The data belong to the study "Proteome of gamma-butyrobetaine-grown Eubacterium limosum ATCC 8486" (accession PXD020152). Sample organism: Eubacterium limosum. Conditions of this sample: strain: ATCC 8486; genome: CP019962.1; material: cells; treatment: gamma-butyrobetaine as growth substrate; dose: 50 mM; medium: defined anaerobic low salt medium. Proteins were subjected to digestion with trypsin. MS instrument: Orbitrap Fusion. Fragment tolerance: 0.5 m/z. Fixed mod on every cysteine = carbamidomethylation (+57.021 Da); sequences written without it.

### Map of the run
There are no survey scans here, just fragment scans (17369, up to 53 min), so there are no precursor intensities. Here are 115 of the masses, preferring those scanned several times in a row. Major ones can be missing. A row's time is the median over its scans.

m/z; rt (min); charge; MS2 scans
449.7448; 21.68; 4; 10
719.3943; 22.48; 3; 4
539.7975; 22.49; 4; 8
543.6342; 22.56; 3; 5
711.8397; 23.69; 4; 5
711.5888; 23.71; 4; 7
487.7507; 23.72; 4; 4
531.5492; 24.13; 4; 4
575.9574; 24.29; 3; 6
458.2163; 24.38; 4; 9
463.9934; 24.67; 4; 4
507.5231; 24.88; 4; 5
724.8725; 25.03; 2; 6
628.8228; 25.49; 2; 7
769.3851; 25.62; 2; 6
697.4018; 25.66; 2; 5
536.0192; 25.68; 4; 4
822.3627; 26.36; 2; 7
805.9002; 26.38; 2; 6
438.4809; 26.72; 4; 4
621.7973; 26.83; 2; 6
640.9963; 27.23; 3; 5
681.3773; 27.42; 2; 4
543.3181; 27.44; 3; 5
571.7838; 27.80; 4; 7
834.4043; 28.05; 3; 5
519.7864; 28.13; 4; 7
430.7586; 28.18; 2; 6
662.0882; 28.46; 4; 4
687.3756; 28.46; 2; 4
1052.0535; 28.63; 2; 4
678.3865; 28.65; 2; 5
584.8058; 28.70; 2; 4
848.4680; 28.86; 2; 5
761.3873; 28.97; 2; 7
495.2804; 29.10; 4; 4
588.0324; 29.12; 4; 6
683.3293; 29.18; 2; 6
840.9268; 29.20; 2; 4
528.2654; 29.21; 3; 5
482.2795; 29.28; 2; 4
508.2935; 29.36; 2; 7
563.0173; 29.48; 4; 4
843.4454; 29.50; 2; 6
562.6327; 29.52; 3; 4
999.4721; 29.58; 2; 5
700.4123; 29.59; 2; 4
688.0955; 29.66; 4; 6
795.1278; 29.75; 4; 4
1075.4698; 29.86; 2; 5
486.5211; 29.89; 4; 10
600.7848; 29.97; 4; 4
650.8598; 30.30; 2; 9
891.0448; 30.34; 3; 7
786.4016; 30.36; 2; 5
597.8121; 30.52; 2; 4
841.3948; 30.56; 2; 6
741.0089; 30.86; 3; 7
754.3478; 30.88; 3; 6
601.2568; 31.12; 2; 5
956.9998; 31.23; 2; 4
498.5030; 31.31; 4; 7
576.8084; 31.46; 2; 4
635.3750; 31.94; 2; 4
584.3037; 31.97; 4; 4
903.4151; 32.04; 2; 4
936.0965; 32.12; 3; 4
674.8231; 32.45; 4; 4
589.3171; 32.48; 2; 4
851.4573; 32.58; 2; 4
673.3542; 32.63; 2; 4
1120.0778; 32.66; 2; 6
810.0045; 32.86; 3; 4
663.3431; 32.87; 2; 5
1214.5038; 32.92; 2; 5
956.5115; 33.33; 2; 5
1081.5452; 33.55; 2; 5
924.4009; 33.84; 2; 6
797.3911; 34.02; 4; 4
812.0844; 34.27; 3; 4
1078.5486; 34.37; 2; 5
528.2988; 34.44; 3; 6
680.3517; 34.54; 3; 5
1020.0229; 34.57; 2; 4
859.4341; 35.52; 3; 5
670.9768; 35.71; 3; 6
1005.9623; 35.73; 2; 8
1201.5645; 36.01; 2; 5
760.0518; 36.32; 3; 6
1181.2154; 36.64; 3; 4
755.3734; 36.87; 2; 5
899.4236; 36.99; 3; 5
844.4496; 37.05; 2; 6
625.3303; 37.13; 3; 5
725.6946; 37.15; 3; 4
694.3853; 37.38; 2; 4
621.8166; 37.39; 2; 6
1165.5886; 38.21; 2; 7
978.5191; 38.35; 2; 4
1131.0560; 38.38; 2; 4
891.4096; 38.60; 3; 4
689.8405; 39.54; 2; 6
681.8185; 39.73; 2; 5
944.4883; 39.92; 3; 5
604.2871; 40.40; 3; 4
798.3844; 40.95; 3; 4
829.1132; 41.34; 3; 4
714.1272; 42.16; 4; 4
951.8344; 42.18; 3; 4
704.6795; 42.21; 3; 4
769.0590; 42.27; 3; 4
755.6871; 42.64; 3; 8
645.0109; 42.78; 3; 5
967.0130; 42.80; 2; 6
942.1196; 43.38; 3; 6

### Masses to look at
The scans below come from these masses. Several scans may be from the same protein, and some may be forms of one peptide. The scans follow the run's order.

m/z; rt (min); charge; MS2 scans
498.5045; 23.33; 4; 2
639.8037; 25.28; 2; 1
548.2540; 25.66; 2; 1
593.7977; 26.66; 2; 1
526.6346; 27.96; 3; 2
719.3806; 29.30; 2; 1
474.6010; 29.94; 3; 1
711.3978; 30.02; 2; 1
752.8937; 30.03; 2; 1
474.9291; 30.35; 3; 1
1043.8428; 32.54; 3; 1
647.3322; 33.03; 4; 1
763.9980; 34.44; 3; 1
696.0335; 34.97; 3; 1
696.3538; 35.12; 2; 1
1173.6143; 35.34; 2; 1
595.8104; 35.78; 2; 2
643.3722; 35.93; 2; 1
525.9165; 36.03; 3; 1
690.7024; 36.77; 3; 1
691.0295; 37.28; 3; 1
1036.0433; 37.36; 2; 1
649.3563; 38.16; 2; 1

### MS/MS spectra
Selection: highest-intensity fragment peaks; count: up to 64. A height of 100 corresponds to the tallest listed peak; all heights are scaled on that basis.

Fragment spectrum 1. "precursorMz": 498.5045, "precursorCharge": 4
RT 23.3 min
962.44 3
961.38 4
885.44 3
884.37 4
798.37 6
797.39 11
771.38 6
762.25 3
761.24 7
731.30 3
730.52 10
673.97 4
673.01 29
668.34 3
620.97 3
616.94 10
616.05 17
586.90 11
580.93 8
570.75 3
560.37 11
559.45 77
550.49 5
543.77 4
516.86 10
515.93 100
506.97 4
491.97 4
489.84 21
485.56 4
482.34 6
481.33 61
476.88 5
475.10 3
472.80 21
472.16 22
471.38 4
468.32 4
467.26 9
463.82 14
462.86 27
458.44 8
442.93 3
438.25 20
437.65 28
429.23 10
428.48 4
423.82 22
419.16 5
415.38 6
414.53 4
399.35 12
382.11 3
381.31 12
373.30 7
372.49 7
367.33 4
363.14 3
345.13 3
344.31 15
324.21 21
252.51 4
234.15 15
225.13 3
Fragment annotation: 234.15 = y2, 324.21 = b6²⁺, 344.31 = y9³⁺, 363.14 = y3, 381.31 = b7²⁺, 419.16 = b4, 423.82 = y7²⁺, 437.65 = b8²⁺, 467.26 = y8²⁺, 481.33 = b9²⁺, 515.93 = y9²⁺, 559.45 = y10²⁺, 586.90 = b16³⁺, 616.05 = y11²⁺, 673.01 = y12²⁺, 730.52 = y13²⁺, 761.24 = b7, 762.25 = b7 iso1, 961.38 = b9
Plausible peptides:
  SGHHIDNLSPSIVRDESK: high

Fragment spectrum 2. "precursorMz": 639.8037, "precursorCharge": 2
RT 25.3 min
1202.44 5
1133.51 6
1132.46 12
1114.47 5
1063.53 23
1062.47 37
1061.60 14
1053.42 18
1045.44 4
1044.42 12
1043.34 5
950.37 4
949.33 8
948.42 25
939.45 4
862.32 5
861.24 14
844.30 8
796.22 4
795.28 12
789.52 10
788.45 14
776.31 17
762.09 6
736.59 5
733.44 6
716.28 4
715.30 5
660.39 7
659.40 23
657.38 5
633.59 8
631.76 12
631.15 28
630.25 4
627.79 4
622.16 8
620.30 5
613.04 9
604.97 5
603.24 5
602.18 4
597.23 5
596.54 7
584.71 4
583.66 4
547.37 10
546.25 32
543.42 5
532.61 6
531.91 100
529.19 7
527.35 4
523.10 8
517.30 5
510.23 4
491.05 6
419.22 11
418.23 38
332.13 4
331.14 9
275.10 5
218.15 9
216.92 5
Fragment annotation: 216.92 = b2, 218.15 = y2, 331.14 = b3 or y3, 418.23 = y4, 419.22 = y4 iso1, 491.05 = b4, 529.19 = y5-NH3, 531.91 = y9²⁺, 546.25 = y5, 547.37 = y5 iso1, 602.18 = b5-H2O, 603.24 = b5-NH3, 620.30 = b5, 631.76 = p-NH3²⁺, 659.40 = y6, 660.39 = y6 iso1, 715.30 = b6-H2O, 788.45 = y7, 844.30 = b7-NH3, 861.24 = b7, 862.32 = b7 iso1, 948.42 = y8, 949.33 = y8 iso1, 1043.34 = b9-H2O, 1044.42 = b9-NH3, 1062.47 = y9, 1063.53 = y9 iso1, 1114.47 = b10-H2O, 1132.46 = b10, 1133.51 = b10 iso1
Plausible peptides:
  SENCELQSLAK: high

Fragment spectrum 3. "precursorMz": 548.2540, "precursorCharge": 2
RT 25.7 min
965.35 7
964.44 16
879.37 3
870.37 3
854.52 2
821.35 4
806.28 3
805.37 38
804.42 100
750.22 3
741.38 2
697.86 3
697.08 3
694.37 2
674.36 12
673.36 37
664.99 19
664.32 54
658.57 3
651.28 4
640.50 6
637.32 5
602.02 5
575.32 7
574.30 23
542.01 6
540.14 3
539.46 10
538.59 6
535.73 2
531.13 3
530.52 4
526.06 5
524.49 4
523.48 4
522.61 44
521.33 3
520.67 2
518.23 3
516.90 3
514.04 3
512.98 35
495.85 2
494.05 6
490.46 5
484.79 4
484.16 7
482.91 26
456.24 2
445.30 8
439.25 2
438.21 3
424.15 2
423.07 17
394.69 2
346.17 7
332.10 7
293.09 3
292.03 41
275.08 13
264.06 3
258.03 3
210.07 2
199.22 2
Fragment annotation: 264.06 = a2, 275.08 = y3, 292.03 = b2, 346.17 = y4, 423.07 = b3, 424.15 = b3 iso1, 445.30 = y5, 482.91 = y9²⁺, 539.46 = p-H2O²⁺, 574.30 = y6, 575.32 = y6 iso1, 651.28 = b5, 673.36 = y7, 674.36 = y7 iso1, 750.22 = b6, 804.42 = y8, 805.37 = y8 iso1, 821.35 = b7, 964.44 = y9, 965.35 = y9 iso1
Plausible peptides:
  MCMVEVAGAK: high

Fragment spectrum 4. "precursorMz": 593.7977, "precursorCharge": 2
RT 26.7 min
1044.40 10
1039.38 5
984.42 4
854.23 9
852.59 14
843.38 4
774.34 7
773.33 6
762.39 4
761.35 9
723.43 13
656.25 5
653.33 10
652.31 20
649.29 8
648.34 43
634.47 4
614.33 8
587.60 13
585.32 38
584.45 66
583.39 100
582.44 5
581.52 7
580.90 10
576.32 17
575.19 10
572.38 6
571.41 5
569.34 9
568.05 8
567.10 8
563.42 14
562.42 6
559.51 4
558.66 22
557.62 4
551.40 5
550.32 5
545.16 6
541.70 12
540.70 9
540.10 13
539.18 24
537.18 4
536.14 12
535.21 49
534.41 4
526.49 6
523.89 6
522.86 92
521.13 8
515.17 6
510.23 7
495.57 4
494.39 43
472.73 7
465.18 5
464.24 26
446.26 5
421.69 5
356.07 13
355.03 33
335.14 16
Fragment annotation: 335.14 = y2, 464.24 = y3, 465.18 = y3 iso1, 494.39 = y8²⁺, 521.13 = b6-H2O, 522.86 = y9²⁺, 535.21 = y4, 536.14 = y4 iso1, 539.18 = b6, 634.47 = b7-H2O, 648.34 = y5, 649.29 = y5 iso1, 652.31 = b7, 653.33 = b7 iso1, 723.43 = b8, 761.35 = y6, 762.39 = y6 iso1, 852.59 = b9, 1044.40 = y9
Plausible peptides:
  AAGPELLAECR: high

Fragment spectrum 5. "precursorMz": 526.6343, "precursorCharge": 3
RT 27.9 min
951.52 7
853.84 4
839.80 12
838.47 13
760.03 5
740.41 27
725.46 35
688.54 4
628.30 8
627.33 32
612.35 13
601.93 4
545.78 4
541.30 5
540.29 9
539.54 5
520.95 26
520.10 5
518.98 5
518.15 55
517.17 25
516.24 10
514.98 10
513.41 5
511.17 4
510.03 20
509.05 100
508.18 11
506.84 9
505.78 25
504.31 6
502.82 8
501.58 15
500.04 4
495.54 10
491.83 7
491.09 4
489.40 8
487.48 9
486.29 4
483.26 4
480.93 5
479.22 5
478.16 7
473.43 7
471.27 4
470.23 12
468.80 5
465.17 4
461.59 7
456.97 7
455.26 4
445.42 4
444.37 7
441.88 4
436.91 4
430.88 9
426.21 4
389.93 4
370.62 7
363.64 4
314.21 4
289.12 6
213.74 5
Fragment annotation: 289.12 = y2, 314.21 = y5²⁺, 426.21 = y3, 430.88 = b11³⁺, 483.26 = b4, 520.95 = p-H2O³⁺, 540.29 = y4, 612.35 = b5, 627.33 = y5, 628.30 = y5 iso1, 725.46 = b6, 740.41 = y6, 838.47 = b7
Plausible peptides:
  RVNLELILSNHNR: high

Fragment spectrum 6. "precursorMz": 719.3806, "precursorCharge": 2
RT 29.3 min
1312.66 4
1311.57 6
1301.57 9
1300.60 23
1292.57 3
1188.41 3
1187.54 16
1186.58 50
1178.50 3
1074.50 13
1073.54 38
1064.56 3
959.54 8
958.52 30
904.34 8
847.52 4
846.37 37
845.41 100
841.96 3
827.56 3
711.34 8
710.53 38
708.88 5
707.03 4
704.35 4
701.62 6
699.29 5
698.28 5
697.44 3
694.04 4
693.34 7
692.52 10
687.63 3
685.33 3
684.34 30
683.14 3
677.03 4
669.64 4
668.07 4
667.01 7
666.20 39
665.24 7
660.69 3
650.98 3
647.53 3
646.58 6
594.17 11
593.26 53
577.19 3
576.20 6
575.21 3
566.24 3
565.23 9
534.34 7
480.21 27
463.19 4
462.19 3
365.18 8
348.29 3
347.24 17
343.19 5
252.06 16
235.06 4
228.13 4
Fragment annotation: 235.06 = b2-NH3, 252.06 = b2, 347.24 = b3-H2O, 365.18 = b3, 462.19 = b4-H2O, 463.19 = b4-NH3, 480.21 = b4, 534.34 = y4, 565.23 = a5, 575.21 = b5-H2O, 576.20 = b5-NH3, 577.19 = b5-NH3 iso1, 593.26 = b5, 594.17 = b5 iso1, 650.98 = y11²⁺, 710.53 = p-H2O²⁺, 845.41 = y7, 846.37 = y7 iso1, 904.34 = b8, 958.52 = y8, 959.54 = y8 iso1, 1064.56 = b9, 1073.54 = y9, 1074.50 = y9 iso1, 1178.50 = b10, 1186.58 = y10, 1187.54 = y10 iso1, 1300.60 = y11, 1301.57 = y11 iso1
Plausible peptides:
  HNIDIPTLCNLK: high

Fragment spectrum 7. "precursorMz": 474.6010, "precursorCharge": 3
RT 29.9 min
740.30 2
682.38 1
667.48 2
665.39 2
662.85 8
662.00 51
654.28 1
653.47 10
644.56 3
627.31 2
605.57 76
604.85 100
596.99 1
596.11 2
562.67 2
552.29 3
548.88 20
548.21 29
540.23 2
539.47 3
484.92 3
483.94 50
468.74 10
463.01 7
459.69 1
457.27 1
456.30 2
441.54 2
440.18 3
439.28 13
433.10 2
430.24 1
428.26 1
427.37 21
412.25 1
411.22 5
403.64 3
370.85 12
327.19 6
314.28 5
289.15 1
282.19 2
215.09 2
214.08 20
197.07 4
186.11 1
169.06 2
Compared with scan 5, this peptide measures about 156.10 Da lighter. The peaks in common include scan 5's y5 and y5²⁺. Shifted by that mass: scan 5's b4 to 327.19 (b3 here), b5 to 456.30 (b4 here).
Fragment annotation: 197.07 = b2-NH3, 214.08 = b2, 314.28 = y5²⁺, 327.19 = b3, 370.85 = y6²⁺, 427.37 = y7²⁺, 439.28 = b4-NH3, 440.18 = b4-NH3 iso1, 456.30 = b4, 468.74 = p-H2O³⁺, 483.94 = y8²⁺, 548.21 = y9²⁺, 552.29 = b5-NH3, 604.85 = y10²⁺, 627.31 = y5, 662.00 = y11²⁺
Plausible peptides:
  VNLELILSNHNR: high

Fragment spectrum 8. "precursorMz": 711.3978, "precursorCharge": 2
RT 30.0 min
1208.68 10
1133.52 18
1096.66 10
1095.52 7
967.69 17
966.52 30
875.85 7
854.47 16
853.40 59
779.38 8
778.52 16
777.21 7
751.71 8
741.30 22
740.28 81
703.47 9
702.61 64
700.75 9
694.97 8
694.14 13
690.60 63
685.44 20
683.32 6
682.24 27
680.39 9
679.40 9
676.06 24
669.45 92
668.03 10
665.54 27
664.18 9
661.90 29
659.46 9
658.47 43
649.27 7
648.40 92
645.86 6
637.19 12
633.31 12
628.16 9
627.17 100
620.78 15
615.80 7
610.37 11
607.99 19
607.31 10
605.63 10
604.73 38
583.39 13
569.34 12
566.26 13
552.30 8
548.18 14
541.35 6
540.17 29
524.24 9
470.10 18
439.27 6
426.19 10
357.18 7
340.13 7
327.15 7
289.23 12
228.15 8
The same neutral mass as scan 7, at another charge and at about the same time. The peaks in common include that scan's b3, y5, y9²⁺, y10²⁺ and y11²⁺.
Fragment annotation: 327.15 = b3, 426.19 = y3, 439.27 = b4-NH3, 540.17 = y4, 548.18 = y9²⁺, 552.30 = b5-NH3, 569.34 = b5, 604.73 = y10²⁺, 627.17 = y5, 628.16 = y5 iso1, 661.90 = y11²⁺, 682.24 = b6, 683.32 = b6 iso1, 702.61 = p-H2O²⁺, 740.28 = y6, 741.30 = y6 iso1, 853.40 = y7, 854.47 = y7 iso1, 966.52 = y8, 967.69 = y8 iso1, 1095.52 = y9, 1133.52 = b10, 1208.68 = y10
Plausible peptides:
  VNLELILSNHNR: high

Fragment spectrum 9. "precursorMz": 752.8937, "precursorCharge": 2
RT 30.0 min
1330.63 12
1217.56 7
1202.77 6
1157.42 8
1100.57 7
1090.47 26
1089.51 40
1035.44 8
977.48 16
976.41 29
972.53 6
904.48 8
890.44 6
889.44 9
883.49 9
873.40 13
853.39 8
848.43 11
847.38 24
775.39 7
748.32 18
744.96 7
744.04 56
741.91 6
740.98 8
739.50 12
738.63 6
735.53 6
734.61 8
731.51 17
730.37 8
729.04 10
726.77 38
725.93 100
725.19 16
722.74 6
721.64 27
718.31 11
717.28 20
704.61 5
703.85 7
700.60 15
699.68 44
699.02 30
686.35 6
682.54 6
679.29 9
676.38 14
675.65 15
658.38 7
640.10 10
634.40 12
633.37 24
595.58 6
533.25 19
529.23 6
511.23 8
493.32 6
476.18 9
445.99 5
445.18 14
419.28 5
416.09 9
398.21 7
Fragment annotation: 398.21 = b5-H2O, 416.09 = b5, 419.28 = y3, 476.18 = y4, 511.23 = b6-H2O, 529.23 = b6, 533.25 = y5, 658.38 = b7, 717.28 = y14²⁺, 730.37 = y7-H2O, 744.04 = p-H2O²⁺, 748.32 = y7, 847.38 = y8, 848.43 = y8 iso1, 853.39 = b9-H2O, 972.53 = b10, 976.41 = y9, 977.48 = y9 iso1, 1089.51 = y10, 1090.47 = y10 iso1, 1217.56 = b13, 1330.63 = b14
Plausible peptides:
  ASGSIIEVNTGGMIR: high

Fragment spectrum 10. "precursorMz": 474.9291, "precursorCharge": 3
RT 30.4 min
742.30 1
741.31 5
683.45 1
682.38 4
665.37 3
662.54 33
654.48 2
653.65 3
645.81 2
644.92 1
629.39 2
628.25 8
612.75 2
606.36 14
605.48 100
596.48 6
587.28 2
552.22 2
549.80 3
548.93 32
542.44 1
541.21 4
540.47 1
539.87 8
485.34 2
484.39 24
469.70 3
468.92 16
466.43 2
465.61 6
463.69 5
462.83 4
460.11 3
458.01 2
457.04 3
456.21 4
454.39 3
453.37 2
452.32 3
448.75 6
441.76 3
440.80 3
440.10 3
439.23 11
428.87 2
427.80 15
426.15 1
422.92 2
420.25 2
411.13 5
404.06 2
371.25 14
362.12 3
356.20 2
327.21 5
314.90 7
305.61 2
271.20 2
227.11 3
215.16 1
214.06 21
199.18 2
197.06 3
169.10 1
Relative to scan 7, this peptide measures about 0.98 Da heavier. Shared peaks include that scan's b2, b3, b4, y6²⁺, y7²⁺ and y8²⁺.
Fragment annotation: 197.06 = b2-NH3, 214.06 = b2, 327.21 = b3, 371.25 = y6²⁺, 427.80 = y7²⁺, 439.23 = b4-NH3, 440.10 = b4-NH3 iso1, 456.21 = b4, 468.92 = p-H2O³⁺, 484.39 = y8²⁺, 539.87 = y9-H2O²⁺, 541.21 = y4, 548.93 = y9²⁺, 552.22 = b5-NH3, 605.48 = y10²⁺, 628.25 = y5, 629.39 = y5 iso1, 662.54 = y11²⁺, 682.38 = b6, 683.45 = b6 iso1, 741.31 = y6, 742.30 = y6 iso1
Plausible peptides:
  VNLELILSN[Deamidated]HNR: medium
  VNLELILSNHN[Deamidated]R: very low

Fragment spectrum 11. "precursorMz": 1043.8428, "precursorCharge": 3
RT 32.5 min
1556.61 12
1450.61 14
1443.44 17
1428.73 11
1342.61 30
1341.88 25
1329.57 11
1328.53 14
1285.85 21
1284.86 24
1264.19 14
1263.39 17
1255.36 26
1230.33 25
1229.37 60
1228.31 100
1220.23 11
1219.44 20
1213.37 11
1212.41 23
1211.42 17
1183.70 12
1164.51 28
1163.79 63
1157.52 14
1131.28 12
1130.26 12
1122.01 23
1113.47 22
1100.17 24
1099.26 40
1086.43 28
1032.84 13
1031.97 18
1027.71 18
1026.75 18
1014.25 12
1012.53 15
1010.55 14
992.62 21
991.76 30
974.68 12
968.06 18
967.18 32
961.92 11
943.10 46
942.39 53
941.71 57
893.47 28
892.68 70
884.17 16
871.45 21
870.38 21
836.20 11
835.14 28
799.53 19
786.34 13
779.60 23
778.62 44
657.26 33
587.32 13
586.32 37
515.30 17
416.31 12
Fragment annotation: 416.31 = y4, 515.30 = y5, 586.32 = y6, 587.32 = y6 iso1, 657.26 = b6-H2O or y13²⁺, 778.62 = y15²⁺, 786.34 = b7-H2O, 799.53 = y8, 835.14 = y16²⁺, 870.38 = y9, 892.68 = y17²⁺, 941.71 = y10, 942.39 = y18²⁺, 967.18 = y27³⁺, 991.76 = y19²⁺, 1099.26 = y21²⁺, 1163.79 = y22²⁺, 1183.70 = y12, 1228.31 = y23²⁺, 1284.86 = y24²⁺, 1328.53 = b12-H2O, 1341.88 = y25²⁺, 1450.61 = y27²⁺
Plausible peptides:
  ETGCNLEENTVVDIKDENQAANVAVGLAR: high

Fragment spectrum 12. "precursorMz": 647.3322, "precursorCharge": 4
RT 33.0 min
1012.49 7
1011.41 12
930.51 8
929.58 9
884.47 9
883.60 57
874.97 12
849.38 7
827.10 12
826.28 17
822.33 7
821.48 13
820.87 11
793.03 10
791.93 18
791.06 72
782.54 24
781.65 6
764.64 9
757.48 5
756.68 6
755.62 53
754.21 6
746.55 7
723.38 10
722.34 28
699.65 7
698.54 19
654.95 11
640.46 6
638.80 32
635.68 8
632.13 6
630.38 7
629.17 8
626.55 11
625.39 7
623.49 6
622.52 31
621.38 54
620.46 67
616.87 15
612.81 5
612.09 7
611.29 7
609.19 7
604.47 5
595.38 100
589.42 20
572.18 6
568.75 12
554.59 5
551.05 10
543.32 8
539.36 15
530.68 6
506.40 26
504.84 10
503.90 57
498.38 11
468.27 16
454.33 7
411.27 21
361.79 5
Fragment annotation: 361.79 = b7²⁺, 411.27 = b8²⁺, 468.27 = b9²⁺, 503.90 = b10²⁺ or y16³⁺, 539.36 = b11²⁺, 589.42 = y19³⁺, 609.19 = b6, 611.29 = y13²⁺, 654.95 = y14²⁺, 698.54 = y15²⁺, 722.34 = b7, 723.38 = b7 iso1, 755.62 = y16²⁺, 791.06 = y17²⁺, 821.48 = b8, 822.33 = b8 iso1, 883.60 = y19²⁺
Plausible peptides:
  DHGVEAIVNAANSSLLGGGGVDGAIHR: fairly high

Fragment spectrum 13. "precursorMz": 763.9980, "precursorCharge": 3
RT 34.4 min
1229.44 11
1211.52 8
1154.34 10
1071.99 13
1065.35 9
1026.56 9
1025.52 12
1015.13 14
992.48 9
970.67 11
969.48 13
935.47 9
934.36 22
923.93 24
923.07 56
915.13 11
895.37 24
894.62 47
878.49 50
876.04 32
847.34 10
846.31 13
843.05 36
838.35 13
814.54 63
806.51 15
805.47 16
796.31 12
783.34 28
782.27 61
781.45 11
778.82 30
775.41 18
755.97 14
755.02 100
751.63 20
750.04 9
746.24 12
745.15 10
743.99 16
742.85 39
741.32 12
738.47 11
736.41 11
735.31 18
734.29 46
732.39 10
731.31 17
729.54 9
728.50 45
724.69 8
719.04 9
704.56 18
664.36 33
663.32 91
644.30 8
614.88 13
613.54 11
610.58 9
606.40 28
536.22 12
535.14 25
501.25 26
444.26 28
Fragment annotation: 535.14 = y4, 613.54 = y11²⁺, 614.88 = b9²⁺, 663.32 = y6, 664.36 = y6 iso1, 734.29 = y7, 735.31 = y7 iso1, 755.02 = y13²⁺, 778.82 = b12²⁺, 782.27 = b6, 783.34 = b6 iso1, 805.47 = y8 or b13-H2O²⁺, 814.54 = b13²⁺, 843.05 = b14²⁺, 878.49 = b15²⁺, 934.36 = y9, 935.47 = y9 iso1, 1015.13 = b17²⁺, 1065.35 = b8, 1071.99 = y18²⁺
Plausible peptides:
  FFDDQEPWYQEAAGACLDK: high

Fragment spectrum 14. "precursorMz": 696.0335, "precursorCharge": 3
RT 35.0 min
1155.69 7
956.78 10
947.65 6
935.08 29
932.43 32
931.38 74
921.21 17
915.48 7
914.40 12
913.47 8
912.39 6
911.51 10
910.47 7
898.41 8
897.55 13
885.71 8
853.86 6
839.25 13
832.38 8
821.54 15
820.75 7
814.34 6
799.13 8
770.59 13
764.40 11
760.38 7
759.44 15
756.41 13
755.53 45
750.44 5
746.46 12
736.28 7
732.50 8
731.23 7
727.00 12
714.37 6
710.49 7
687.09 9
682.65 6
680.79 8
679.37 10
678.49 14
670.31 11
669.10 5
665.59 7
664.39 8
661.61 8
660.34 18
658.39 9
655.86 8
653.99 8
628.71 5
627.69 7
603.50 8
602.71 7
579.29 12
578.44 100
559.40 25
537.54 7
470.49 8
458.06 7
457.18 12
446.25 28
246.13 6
Fragment annotation: 246.13 = y2, 446.25 = y4, 559.40 = y5, 578.44 = y11²⁺, 658.39 = y6, 664.39 = b12²⁺, 678.49 = y13²⁺, 714.37 = b6-NH3, 731.23 = b6, 755.53 = b14-H2O²⁺, 759.44 = y7, 760.38 = y7 iso1, 764.40 = b14²⁺, 814.34 = b7-H2O, 832.38 = b7, 885.71 = b16²⁺, 913.47 = b8-H2O, 914.40 = b8-NH3, 915.48 = b8-NH3 iso1, 921.21 = b17²⁺ or y17-H2O²⁺, 931.38 = b8, 932.43 = b8 iso1, 947.65 = b18-H2O²⁺, 956.78 = b18²⁺, 1155.69 = y11
Plausible peptides:
  INNM[Oxidation]EITVPEGITVLEAAR: high

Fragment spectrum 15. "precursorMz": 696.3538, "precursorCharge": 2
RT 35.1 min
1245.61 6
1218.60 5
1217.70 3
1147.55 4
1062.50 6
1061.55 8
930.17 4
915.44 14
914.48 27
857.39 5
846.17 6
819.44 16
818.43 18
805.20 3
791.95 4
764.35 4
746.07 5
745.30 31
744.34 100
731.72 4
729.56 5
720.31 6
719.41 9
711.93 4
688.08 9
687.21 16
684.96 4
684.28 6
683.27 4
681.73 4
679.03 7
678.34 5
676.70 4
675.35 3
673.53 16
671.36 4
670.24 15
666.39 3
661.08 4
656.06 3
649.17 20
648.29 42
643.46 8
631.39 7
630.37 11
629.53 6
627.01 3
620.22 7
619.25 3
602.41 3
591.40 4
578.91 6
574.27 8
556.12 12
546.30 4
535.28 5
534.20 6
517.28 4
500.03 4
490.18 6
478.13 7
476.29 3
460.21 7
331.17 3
Fragment annotation: 331.17 = b4, 460.21 = b5-H2O, 478.13 = b5, 534.20 = y4, 620.22 = a7, 630.37 = y5-NH3 or b7-H2O, 648.29 = b7, 649.17 = b7 iso1, 687.21 = p-H2O²⁺, 744.34 = y6, 857.39 = y7, 914.48 = y8, 915.44 = y8 iso1, 1061.55 = y9, 1062.50 = y9 iso1
Plausible peptides:
  SAGDFGLPLEMVR: low
  SAGDFGIPLEMVR: low

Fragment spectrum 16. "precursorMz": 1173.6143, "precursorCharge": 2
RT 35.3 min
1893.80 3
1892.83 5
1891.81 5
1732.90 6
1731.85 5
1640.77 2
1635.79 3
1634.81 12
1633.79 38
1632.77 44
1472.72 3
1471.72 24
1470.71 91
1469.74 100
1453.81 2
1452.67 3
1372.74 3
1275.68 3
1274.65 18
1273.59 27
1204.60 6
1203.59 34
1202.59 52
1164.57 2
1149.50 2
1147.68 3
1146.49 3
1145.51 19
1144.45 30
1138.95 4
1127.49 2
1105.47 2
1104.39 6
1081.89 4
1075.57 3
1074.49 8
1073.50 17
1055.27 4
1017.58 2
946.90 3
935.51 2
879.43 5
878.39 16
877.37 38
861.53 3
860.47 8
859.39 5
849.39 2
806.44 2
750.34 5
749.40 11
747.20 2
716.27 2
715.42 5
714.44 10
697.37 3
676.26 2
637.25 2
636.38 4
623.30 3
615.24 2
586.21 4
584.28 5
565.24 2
Fragment annotation: 615.24 = b6, 697.37 = b7-NH3, 714.44 = b7, 715.42 = b7 iso1, 806.44 = y7, 849.39 = a8, 859.39 = b8-H2O, 860.47 = b8-NH3, 861.53 = b8-NH3 iso1, 877.37 = b8, 878.39 = b8 iso1, 935.51 = y8, 1017.58 = y19²⁺, 1073.50 = b10, 1074.49 = b10 iso1, 1127.49 = b11-NH3, 1144.45 = b11, 1145.51 = b11 iso1, 1164.57 = p-H2O²⁺, 1202.59 = y11, 1203.59 = y11 iso1, 1273.59 = y12, 1274.65 = y12 iso1, 1372.74 = y13, 1452.67 = y14-NH3, 1453.81 = y14-NH3 iso1, 1469.74 = y14, 1470.71 = y14 iso1, 1632.77 = y15, 1633.79 = y15 iso1, 1731.85 = y16, 1732.90 = y16 iso1, 1891.81 = y17, 1892.83 = y17 iso1
Plausible peptides:
  ALQAACVYPVAPGIEVFTNTPK: high

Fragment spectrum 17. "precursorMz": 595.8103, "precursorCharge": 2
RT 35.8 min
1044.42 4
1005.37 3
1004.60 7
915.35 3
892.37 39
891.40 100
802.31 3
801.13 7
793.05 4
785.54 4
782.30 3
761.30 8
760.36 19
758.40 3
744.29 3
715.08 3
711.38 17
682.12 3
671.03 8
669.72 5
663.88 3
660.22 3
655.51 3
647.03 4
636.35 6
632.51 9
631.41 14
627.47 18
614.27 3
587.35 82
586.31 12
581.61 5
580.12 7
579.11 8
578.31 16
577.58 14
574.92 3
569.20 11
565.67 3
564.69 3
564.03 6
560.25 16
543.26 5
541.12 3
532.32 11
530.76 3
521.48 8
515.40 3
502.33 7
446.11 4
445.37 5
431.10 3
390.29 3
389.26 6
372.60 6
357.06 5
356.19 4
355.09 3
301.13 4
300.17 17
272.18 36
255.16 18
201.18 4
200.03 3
Fragment annotation: 272.18 = a2, 300.17 = b2, 389.26 = y3, 502.33 = y4, 560.25 = b4, 614.27 = y5-NH3, 631.41 = y5, 760.36 = y6, 761.30 = y6 iso1, 891.40 = y7, 892.37 = y7 iso1, 1004.60 = y8, 1044.42 = b8
Plausible peptides:
  WLMEEILEK: high

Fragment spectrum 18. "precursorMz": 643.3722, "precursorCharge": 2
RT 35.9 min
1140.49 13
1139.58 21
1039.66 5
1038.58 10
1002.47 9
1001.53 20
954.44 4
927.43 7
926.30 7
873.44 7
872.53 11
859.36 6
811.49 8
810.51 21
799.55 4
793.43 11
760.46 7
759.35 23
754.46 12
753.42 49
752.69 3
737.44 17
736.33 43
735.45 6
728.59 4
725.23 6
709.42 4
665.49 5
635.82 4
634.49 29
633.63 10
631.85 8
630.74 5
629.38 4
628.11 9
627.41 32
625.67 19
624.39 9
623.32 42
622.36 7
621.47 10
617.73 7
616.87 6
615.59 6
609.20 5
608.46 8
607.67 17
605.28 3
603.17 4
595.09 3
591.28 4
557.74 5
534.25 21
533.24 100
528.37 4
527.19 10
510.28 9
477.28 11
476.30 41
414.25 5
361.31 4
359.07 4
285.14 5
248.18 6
Fragment annotation: 248.18 = y2, 285.14 = b3, 361.31 = y3, 414.25 = b4, 476.30 = y4, 477.28 = y4 iso1, 510.28 = b5-NH3, 527.19 = b5, 528.37 = b5 iso1, 533.24 = y5, 534.25 = y5 iso1, 623.32 = b6-NH3, 624.39 = b6-NH3 iso1, 629.38 = y6-NH3, 634.49 = p-H2O²⁺, 735.45 = b7-H2O, 736.33 = b7-NH3, 737.44 = b7-NH3 iso1, 753.42 = b7, 754.46 = b7 iso1, 759.35 = y7, 760.46 = y7 iso1, 793.43 = b8-NH3, 810.51 = b8, 811.49 = b8 iso1, 872.53 = y8, 873.44 = y8 iso1, 1001.53 = y9, 1002.47 = y9 iso1, 1038.58 = b10, 1039.66 = b10 iso1, 1139.58 = b11, 1140.49 = b11 iso1
Plausible peptides:
  GNIELLLGDITK: high

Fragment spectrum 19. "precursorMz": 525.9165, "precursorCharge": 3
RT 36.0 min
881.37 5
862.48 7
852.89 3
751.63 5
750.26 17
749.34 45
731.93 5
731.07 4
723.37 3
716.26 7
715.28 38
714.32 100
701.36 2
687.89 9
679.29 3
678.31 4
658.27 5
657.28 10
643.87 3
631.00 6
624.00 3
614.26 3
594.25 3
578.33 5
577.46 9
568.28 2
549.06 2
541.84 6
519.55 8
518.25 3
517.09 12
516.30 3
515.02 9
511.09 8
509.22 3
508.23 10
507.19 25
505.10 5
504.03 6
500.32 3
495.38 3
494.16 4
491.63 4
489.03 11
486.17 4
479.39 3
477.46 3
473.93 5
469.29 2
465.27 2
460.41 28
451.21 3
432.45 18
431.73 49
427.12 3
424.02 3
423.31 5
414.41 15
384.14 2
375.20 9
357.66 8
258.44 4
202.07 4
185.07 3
Fragment annotation: 185.07 = b2-NH3, 202.07 = b2, 357.66 = y6²⁺, 375.20 = b7²⁺, 414.41 = y7²⁺, 423.31 = y3, 431.73 = b8²⁺, 460.41 = b9²⁺, 494.16 = y4, 577.46 = b11²⁺, 614.26 = y11²⁺, 657.28 = y5, 658.27 = y5 iso1, 678.31 = b6, 687.89 = y12²⁺, 714.32 = y6, 749.34 = b7, 750.26 = b7 iso1, 862.48 = b8
Plausible peptides:
  SNFAEEALGYAFEK: high

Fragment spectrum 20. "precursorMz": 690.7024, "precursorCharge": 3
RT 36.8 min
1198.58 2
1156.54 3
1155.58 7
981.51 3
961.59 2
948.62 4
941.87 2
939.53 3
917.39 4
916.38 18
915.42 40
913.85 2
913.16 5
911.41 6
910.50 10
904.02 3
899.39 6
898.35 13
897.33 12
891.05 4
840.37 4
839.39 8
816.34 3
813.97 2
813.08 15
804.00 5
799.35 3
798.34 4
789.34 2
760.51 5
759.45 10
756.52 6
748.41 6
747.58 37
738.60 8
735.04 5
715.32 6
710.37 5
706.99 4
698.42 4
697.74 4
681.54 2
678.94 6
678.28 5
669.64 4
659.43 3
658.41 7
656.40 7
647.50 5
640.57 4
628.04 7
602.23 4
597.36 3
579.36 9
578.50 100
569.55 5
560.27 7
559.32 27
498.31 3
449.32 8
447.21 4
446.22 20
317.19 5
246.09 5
Against scan 14, the neutral mass is about 15.99 Da lighter. The peaks in common include that scan's y2, y4, y5, y6, y7, y11 and y11²⁺. Moved by the same mass, divided by the ion's charge: scan 14's b6 to 715.32, b7 to 816.34, b8 to 915.42, b12²⁺ to 656.40, b14²⁺ to 756.52.
Fragment annotation: 246.09 = y2, 317.19 = y3, 446.22 = y4, 447.21 = y4 iso1, 559.32 = y5, 560.27 = y5 iso1, 578.50 = y11²⁺, 602.23 = b5, 628.04 = y12²⁺, 656.40 = b12²⁺, 658.41 = y6, 659.43 = y6 iso1, 715.32 = b6, 735.04 = y14²⁺, 747.58 = b14-H2O²⁺, 756.52 = b14²⁺, 759.45 = y7, 760.51 = y7 iso1, 798.34 = b7-H2O, 813.08 = b15²⁺, 816.34 = b7, 897.33 = b8-H2O, 898.35 = b8-NH3, 899.39 = b8-NH3 iso1, 915.42 = b8, 916.38 = b8 iso1, 948.62 = b18²⁺, 1155.58 = y11, 1156.54 = y11 iso1, 1198.58 = b11
Plausible peptides:
  INNMEITVPEGITVLEAAR: high

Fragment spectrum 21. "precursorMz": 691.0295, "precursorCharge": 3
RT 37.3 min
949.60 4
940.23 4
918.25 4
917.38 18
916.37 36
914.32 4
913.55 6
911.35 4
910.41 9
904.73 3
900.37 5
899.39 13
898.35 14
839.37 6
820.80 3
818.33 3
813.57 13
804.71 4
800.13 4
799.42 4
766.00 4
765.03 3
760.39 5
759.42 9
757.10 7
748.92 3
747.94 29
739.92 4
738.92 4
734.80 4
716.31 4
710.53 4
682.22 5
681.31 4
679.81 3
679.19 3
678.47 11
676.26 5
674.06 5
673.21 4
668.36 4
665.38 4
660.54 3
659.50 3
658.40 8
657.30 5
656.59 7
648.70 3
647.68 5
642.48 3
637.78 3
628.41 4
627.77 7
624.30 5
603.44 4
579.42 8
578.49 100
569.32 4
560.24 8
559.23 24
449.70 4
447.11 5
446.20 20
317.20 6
Compared with scan 20, the neutral mass is about 0.98 Da heavier. Shared peaks include that scan's b15²⁺, y3, y4, y5, y6, y7 and y11²⁺.
Fragment annotation: 317.20 = y3, 446.20 = y4, 447.11 = y4 iso1, 559.23 = y5, 560.24 = y5 iso1, 578.49 = y11²⁺, 658.40 = y6, 659.50 = y6 iso1, 678.47 = y13²⁺, 716.31 = b6, 747.94 = b14-H2O²⁺, 759.42 = y7, 760.39 = y7 iso1, 813.57 = b15²⁺, 898.35 = b8-H2O, 916.37 = b8, 917.38 = b8 iso1
Plausible peptides:
  IN[Deamidated]NMEITVPEGITVLEAAR: low
  INN[Deamidated]MEITVPEGITVLEAAR: low

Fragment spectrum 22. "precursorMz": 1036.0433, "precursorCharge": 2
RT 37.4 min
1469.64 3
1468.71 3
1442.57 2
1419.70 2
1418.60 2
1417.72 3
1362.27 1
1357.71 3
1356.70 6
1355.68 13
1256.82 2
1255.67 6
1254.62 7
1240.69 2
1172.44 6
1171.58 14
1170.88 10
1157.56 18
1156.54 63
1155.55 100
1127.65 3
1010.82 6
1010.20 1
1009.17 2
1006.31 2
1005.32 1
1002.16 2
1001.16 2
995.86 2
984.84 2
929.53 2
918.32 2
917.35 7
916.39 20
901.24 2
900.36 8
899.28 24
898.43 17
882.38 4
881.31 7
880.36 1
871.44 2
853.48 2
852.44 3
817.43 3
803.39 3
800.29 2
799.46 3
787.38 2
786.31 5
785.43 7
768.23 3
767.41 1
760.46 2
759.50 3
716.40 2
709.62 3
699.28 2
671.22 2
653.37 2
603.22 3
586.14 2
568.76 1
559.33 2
Fragment annotation: 559.33 = y5, 603.22 = b5, 699.28 = b6-NH3, 716.40 = b6, 759.50 = y7, 760.46 = y7 iso1, 817.43 = b7, 898.43 = b8-H2O, 899.28 = b8-NH3, 900.36 = b8-NH3 iso1, 916.39 = b8, 917.35 = b8 iso1, 1155.55 = y11, 1156.54 = y11 iso1, 1171.58 = a11, 1254.62 = y12, 1255.67 = y12 iso1, 1355.68 = y13, 1356.70 = y13 iso1, 1468.71 = y14, 1469.64 = y14 iso1
Plausible peptides:
  INN[Deamidated]MEITVPEGITVLEAAR: low
  IN[Deamidated]NMEITVPEGITVLEAAR: low

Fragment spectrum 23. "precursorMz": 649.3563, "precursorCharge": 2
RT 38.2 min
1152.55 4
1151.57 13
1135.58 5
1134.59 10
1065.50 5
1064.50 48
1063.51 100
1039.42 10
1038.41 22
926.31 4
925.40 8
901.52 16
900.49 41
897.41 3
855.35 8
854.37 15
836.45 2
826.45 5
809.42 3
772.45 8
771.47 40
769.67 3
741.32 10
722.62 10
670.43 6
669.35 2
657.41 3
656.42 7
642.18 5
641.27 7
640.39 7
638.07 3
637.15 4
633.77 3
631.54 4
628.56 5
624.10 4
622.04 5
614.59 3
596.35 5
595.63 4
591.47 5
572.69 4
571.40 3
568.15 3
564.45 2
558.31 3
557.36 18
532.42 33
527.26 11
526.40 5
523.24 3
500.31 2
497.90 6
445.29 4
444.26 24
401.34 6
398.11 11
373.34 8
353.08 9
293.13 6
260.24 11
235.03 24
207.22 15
Fragment annotation: 207.22 = a2, 235.03 = b2, 260.24 = y2, 373.34 = y3, 398.11 = b3, 444.26 = y4, 445.29 = y4 iso1, 527.26 = b4, 532.42 = y9²⁺, 557.36 = y5, 558.31 = y5 iso1, 624.10 = b5-H2O, 640.39 = p-H2O²⁺, 642.18 = b5, 656.42 = y6, 657.41 = y6 iso1, 741.32 = b6, 771.47 = y7, 772.45 = y7 iso1, 836.45 = b7-H2O, 854.37 = b7, 855.35 = b7 iso1, 897.41 = a8, 900.49 = y8, 901.52 = y8 iso1, 925.40 = b8, 926.31 = b8 iso1, 1038.41 = b9, 1039.42 = b9 iso1, 1063.51 = y9, 1064.50 = y9 iso1, 1134.59 = y10, 1135.58 = y10 iso1, 1151.57 = b10, 1152.55 = b10 iso1
Plausible peptides:
  YAYEDVLALLK: high

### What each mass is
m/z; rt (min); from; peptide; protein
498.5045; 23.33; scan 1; SGHHIDNLSPSIVRDESK; Ferredoxin (A0AAC9QUW4)
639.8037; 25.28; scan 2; SENCELQSLAK; Ferredoxin (A0AAC9QUW4)
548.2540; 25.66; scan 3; MCMVEVAGAK; Ferredoxin (A0AAC9QUW4)
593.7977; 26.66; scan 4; AAGPELLAECR; RNase III inhibitor (A0AAC9QUL2)
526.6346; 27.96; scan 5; RVNLELILSNHNR; Ferredoxin (A0AAC9QUW4)
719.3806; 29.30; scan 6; HNIDIPTLCNLK; Ferredoxin (A0AAC9QUW4)
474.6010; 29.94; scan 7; VNLELILSNHNR; Ferredoxin (A0AAC9QUW4)
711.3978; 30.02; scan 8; VNLELILSNHNR; Ferredoxin (A0AAC9QUW4)
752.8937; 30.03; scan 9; ASGSIIEVNTGGMIR; Histidinol-phosphatase (A0AAC9W495)
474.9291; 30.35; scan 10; VNLELILSN[Deamidated]HNR (site uncertain); Ferredoxin (A0AAC9QUW4)
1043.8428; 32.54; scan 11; ETGCNLEENTVVDIKDENQAANVAVGLAR; Bifunctional enoyl-CoA hydratase/phosphate acetyltransferase (A0ABT5UQV1)
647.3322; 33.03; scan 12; DHGVEAIVNAANSSLLGGGGVDGAIHR; RNase III inhibitor (A0AAC9QUL2)
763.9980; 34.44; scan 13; FFDDQEPWYQEAAGACLDK; Histidinol-phosphatase (A0AAC9W495)
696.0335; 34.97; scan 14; INNM[Oxidation]EITVPEGITVLEAAR; Ferredoxin (A0AAC9QUW4)
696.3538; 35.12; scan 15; SAGDFGLPLEMVR (I or L uncertain); Putative nitroreductase TM1586 domain-containing protein (A0AAC9QTR5)
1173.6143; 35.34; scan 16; ALQAACVYPVAPGIEVFTNTPK; Ferredoxin (A0AAC9QUW4)
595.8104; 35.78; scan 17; WLMEEILEK; Histidinol-phosphatase (A0AAC9W495)
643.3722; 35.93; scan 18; GNIELLLGDITK; RNase III inhibitor (A0AAC9QUL2)
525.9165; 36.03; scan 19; SNFAEEALGYAFEK; Putative nitroreductase TM1586 domain-containing protein (A0AAC9QTR5)
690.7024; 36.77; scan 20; INNMEITVPEGITVLEAAR; Ferredoxin (A0AAC9QUW4)
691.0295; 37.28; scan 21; IN[Deamidated]NMEITVPEGITVLEAAR (site uncertain); Ferredoxin (A0AAC9QUW4)
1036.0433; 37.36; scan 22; INN[Deamidated]MEITVPEGITVLEAAR (site uncertain); Ferredoxin (A0AAC9QUW4)
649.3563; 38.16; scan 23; YAYEDVLALLK; Histidinol-phosphatase (A0AAC9W495)

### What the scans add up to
- Scans 1, 2, 3, 5, 6, 7, 8, 10, 14, 16, 20, 21 and 22: 8 peptides of Ferredoxin (B2M23_11935, A0AAC9QUW4). These scans cover residues 10-28, 30-41, 51-82, 88-100, 108-118 and 132-149 of its 583 residues.
- Scans 4, 12 and 18: 3 peptides of RNase III inhibitor (B2M23_10680, A0AAC9QUL2). These scans cover residues 2-51 of its 172 residues.
- Scans 9, 13, 17 and 23: 4 peptides of Histidinol-phosphatase (B2M23_15645, A0AAC9W495). These scans cover residues 179-197, 200-214, 225-233 and 251-261 of its 281 residues.
- Scans 15 and 19: 2 peptides of Putative nitroreductase TM1586 domain-containing protein (B2M23_08865, A0AAC9QTR5). These scans cover residues 85-98 and 183-195 of its 275 residues.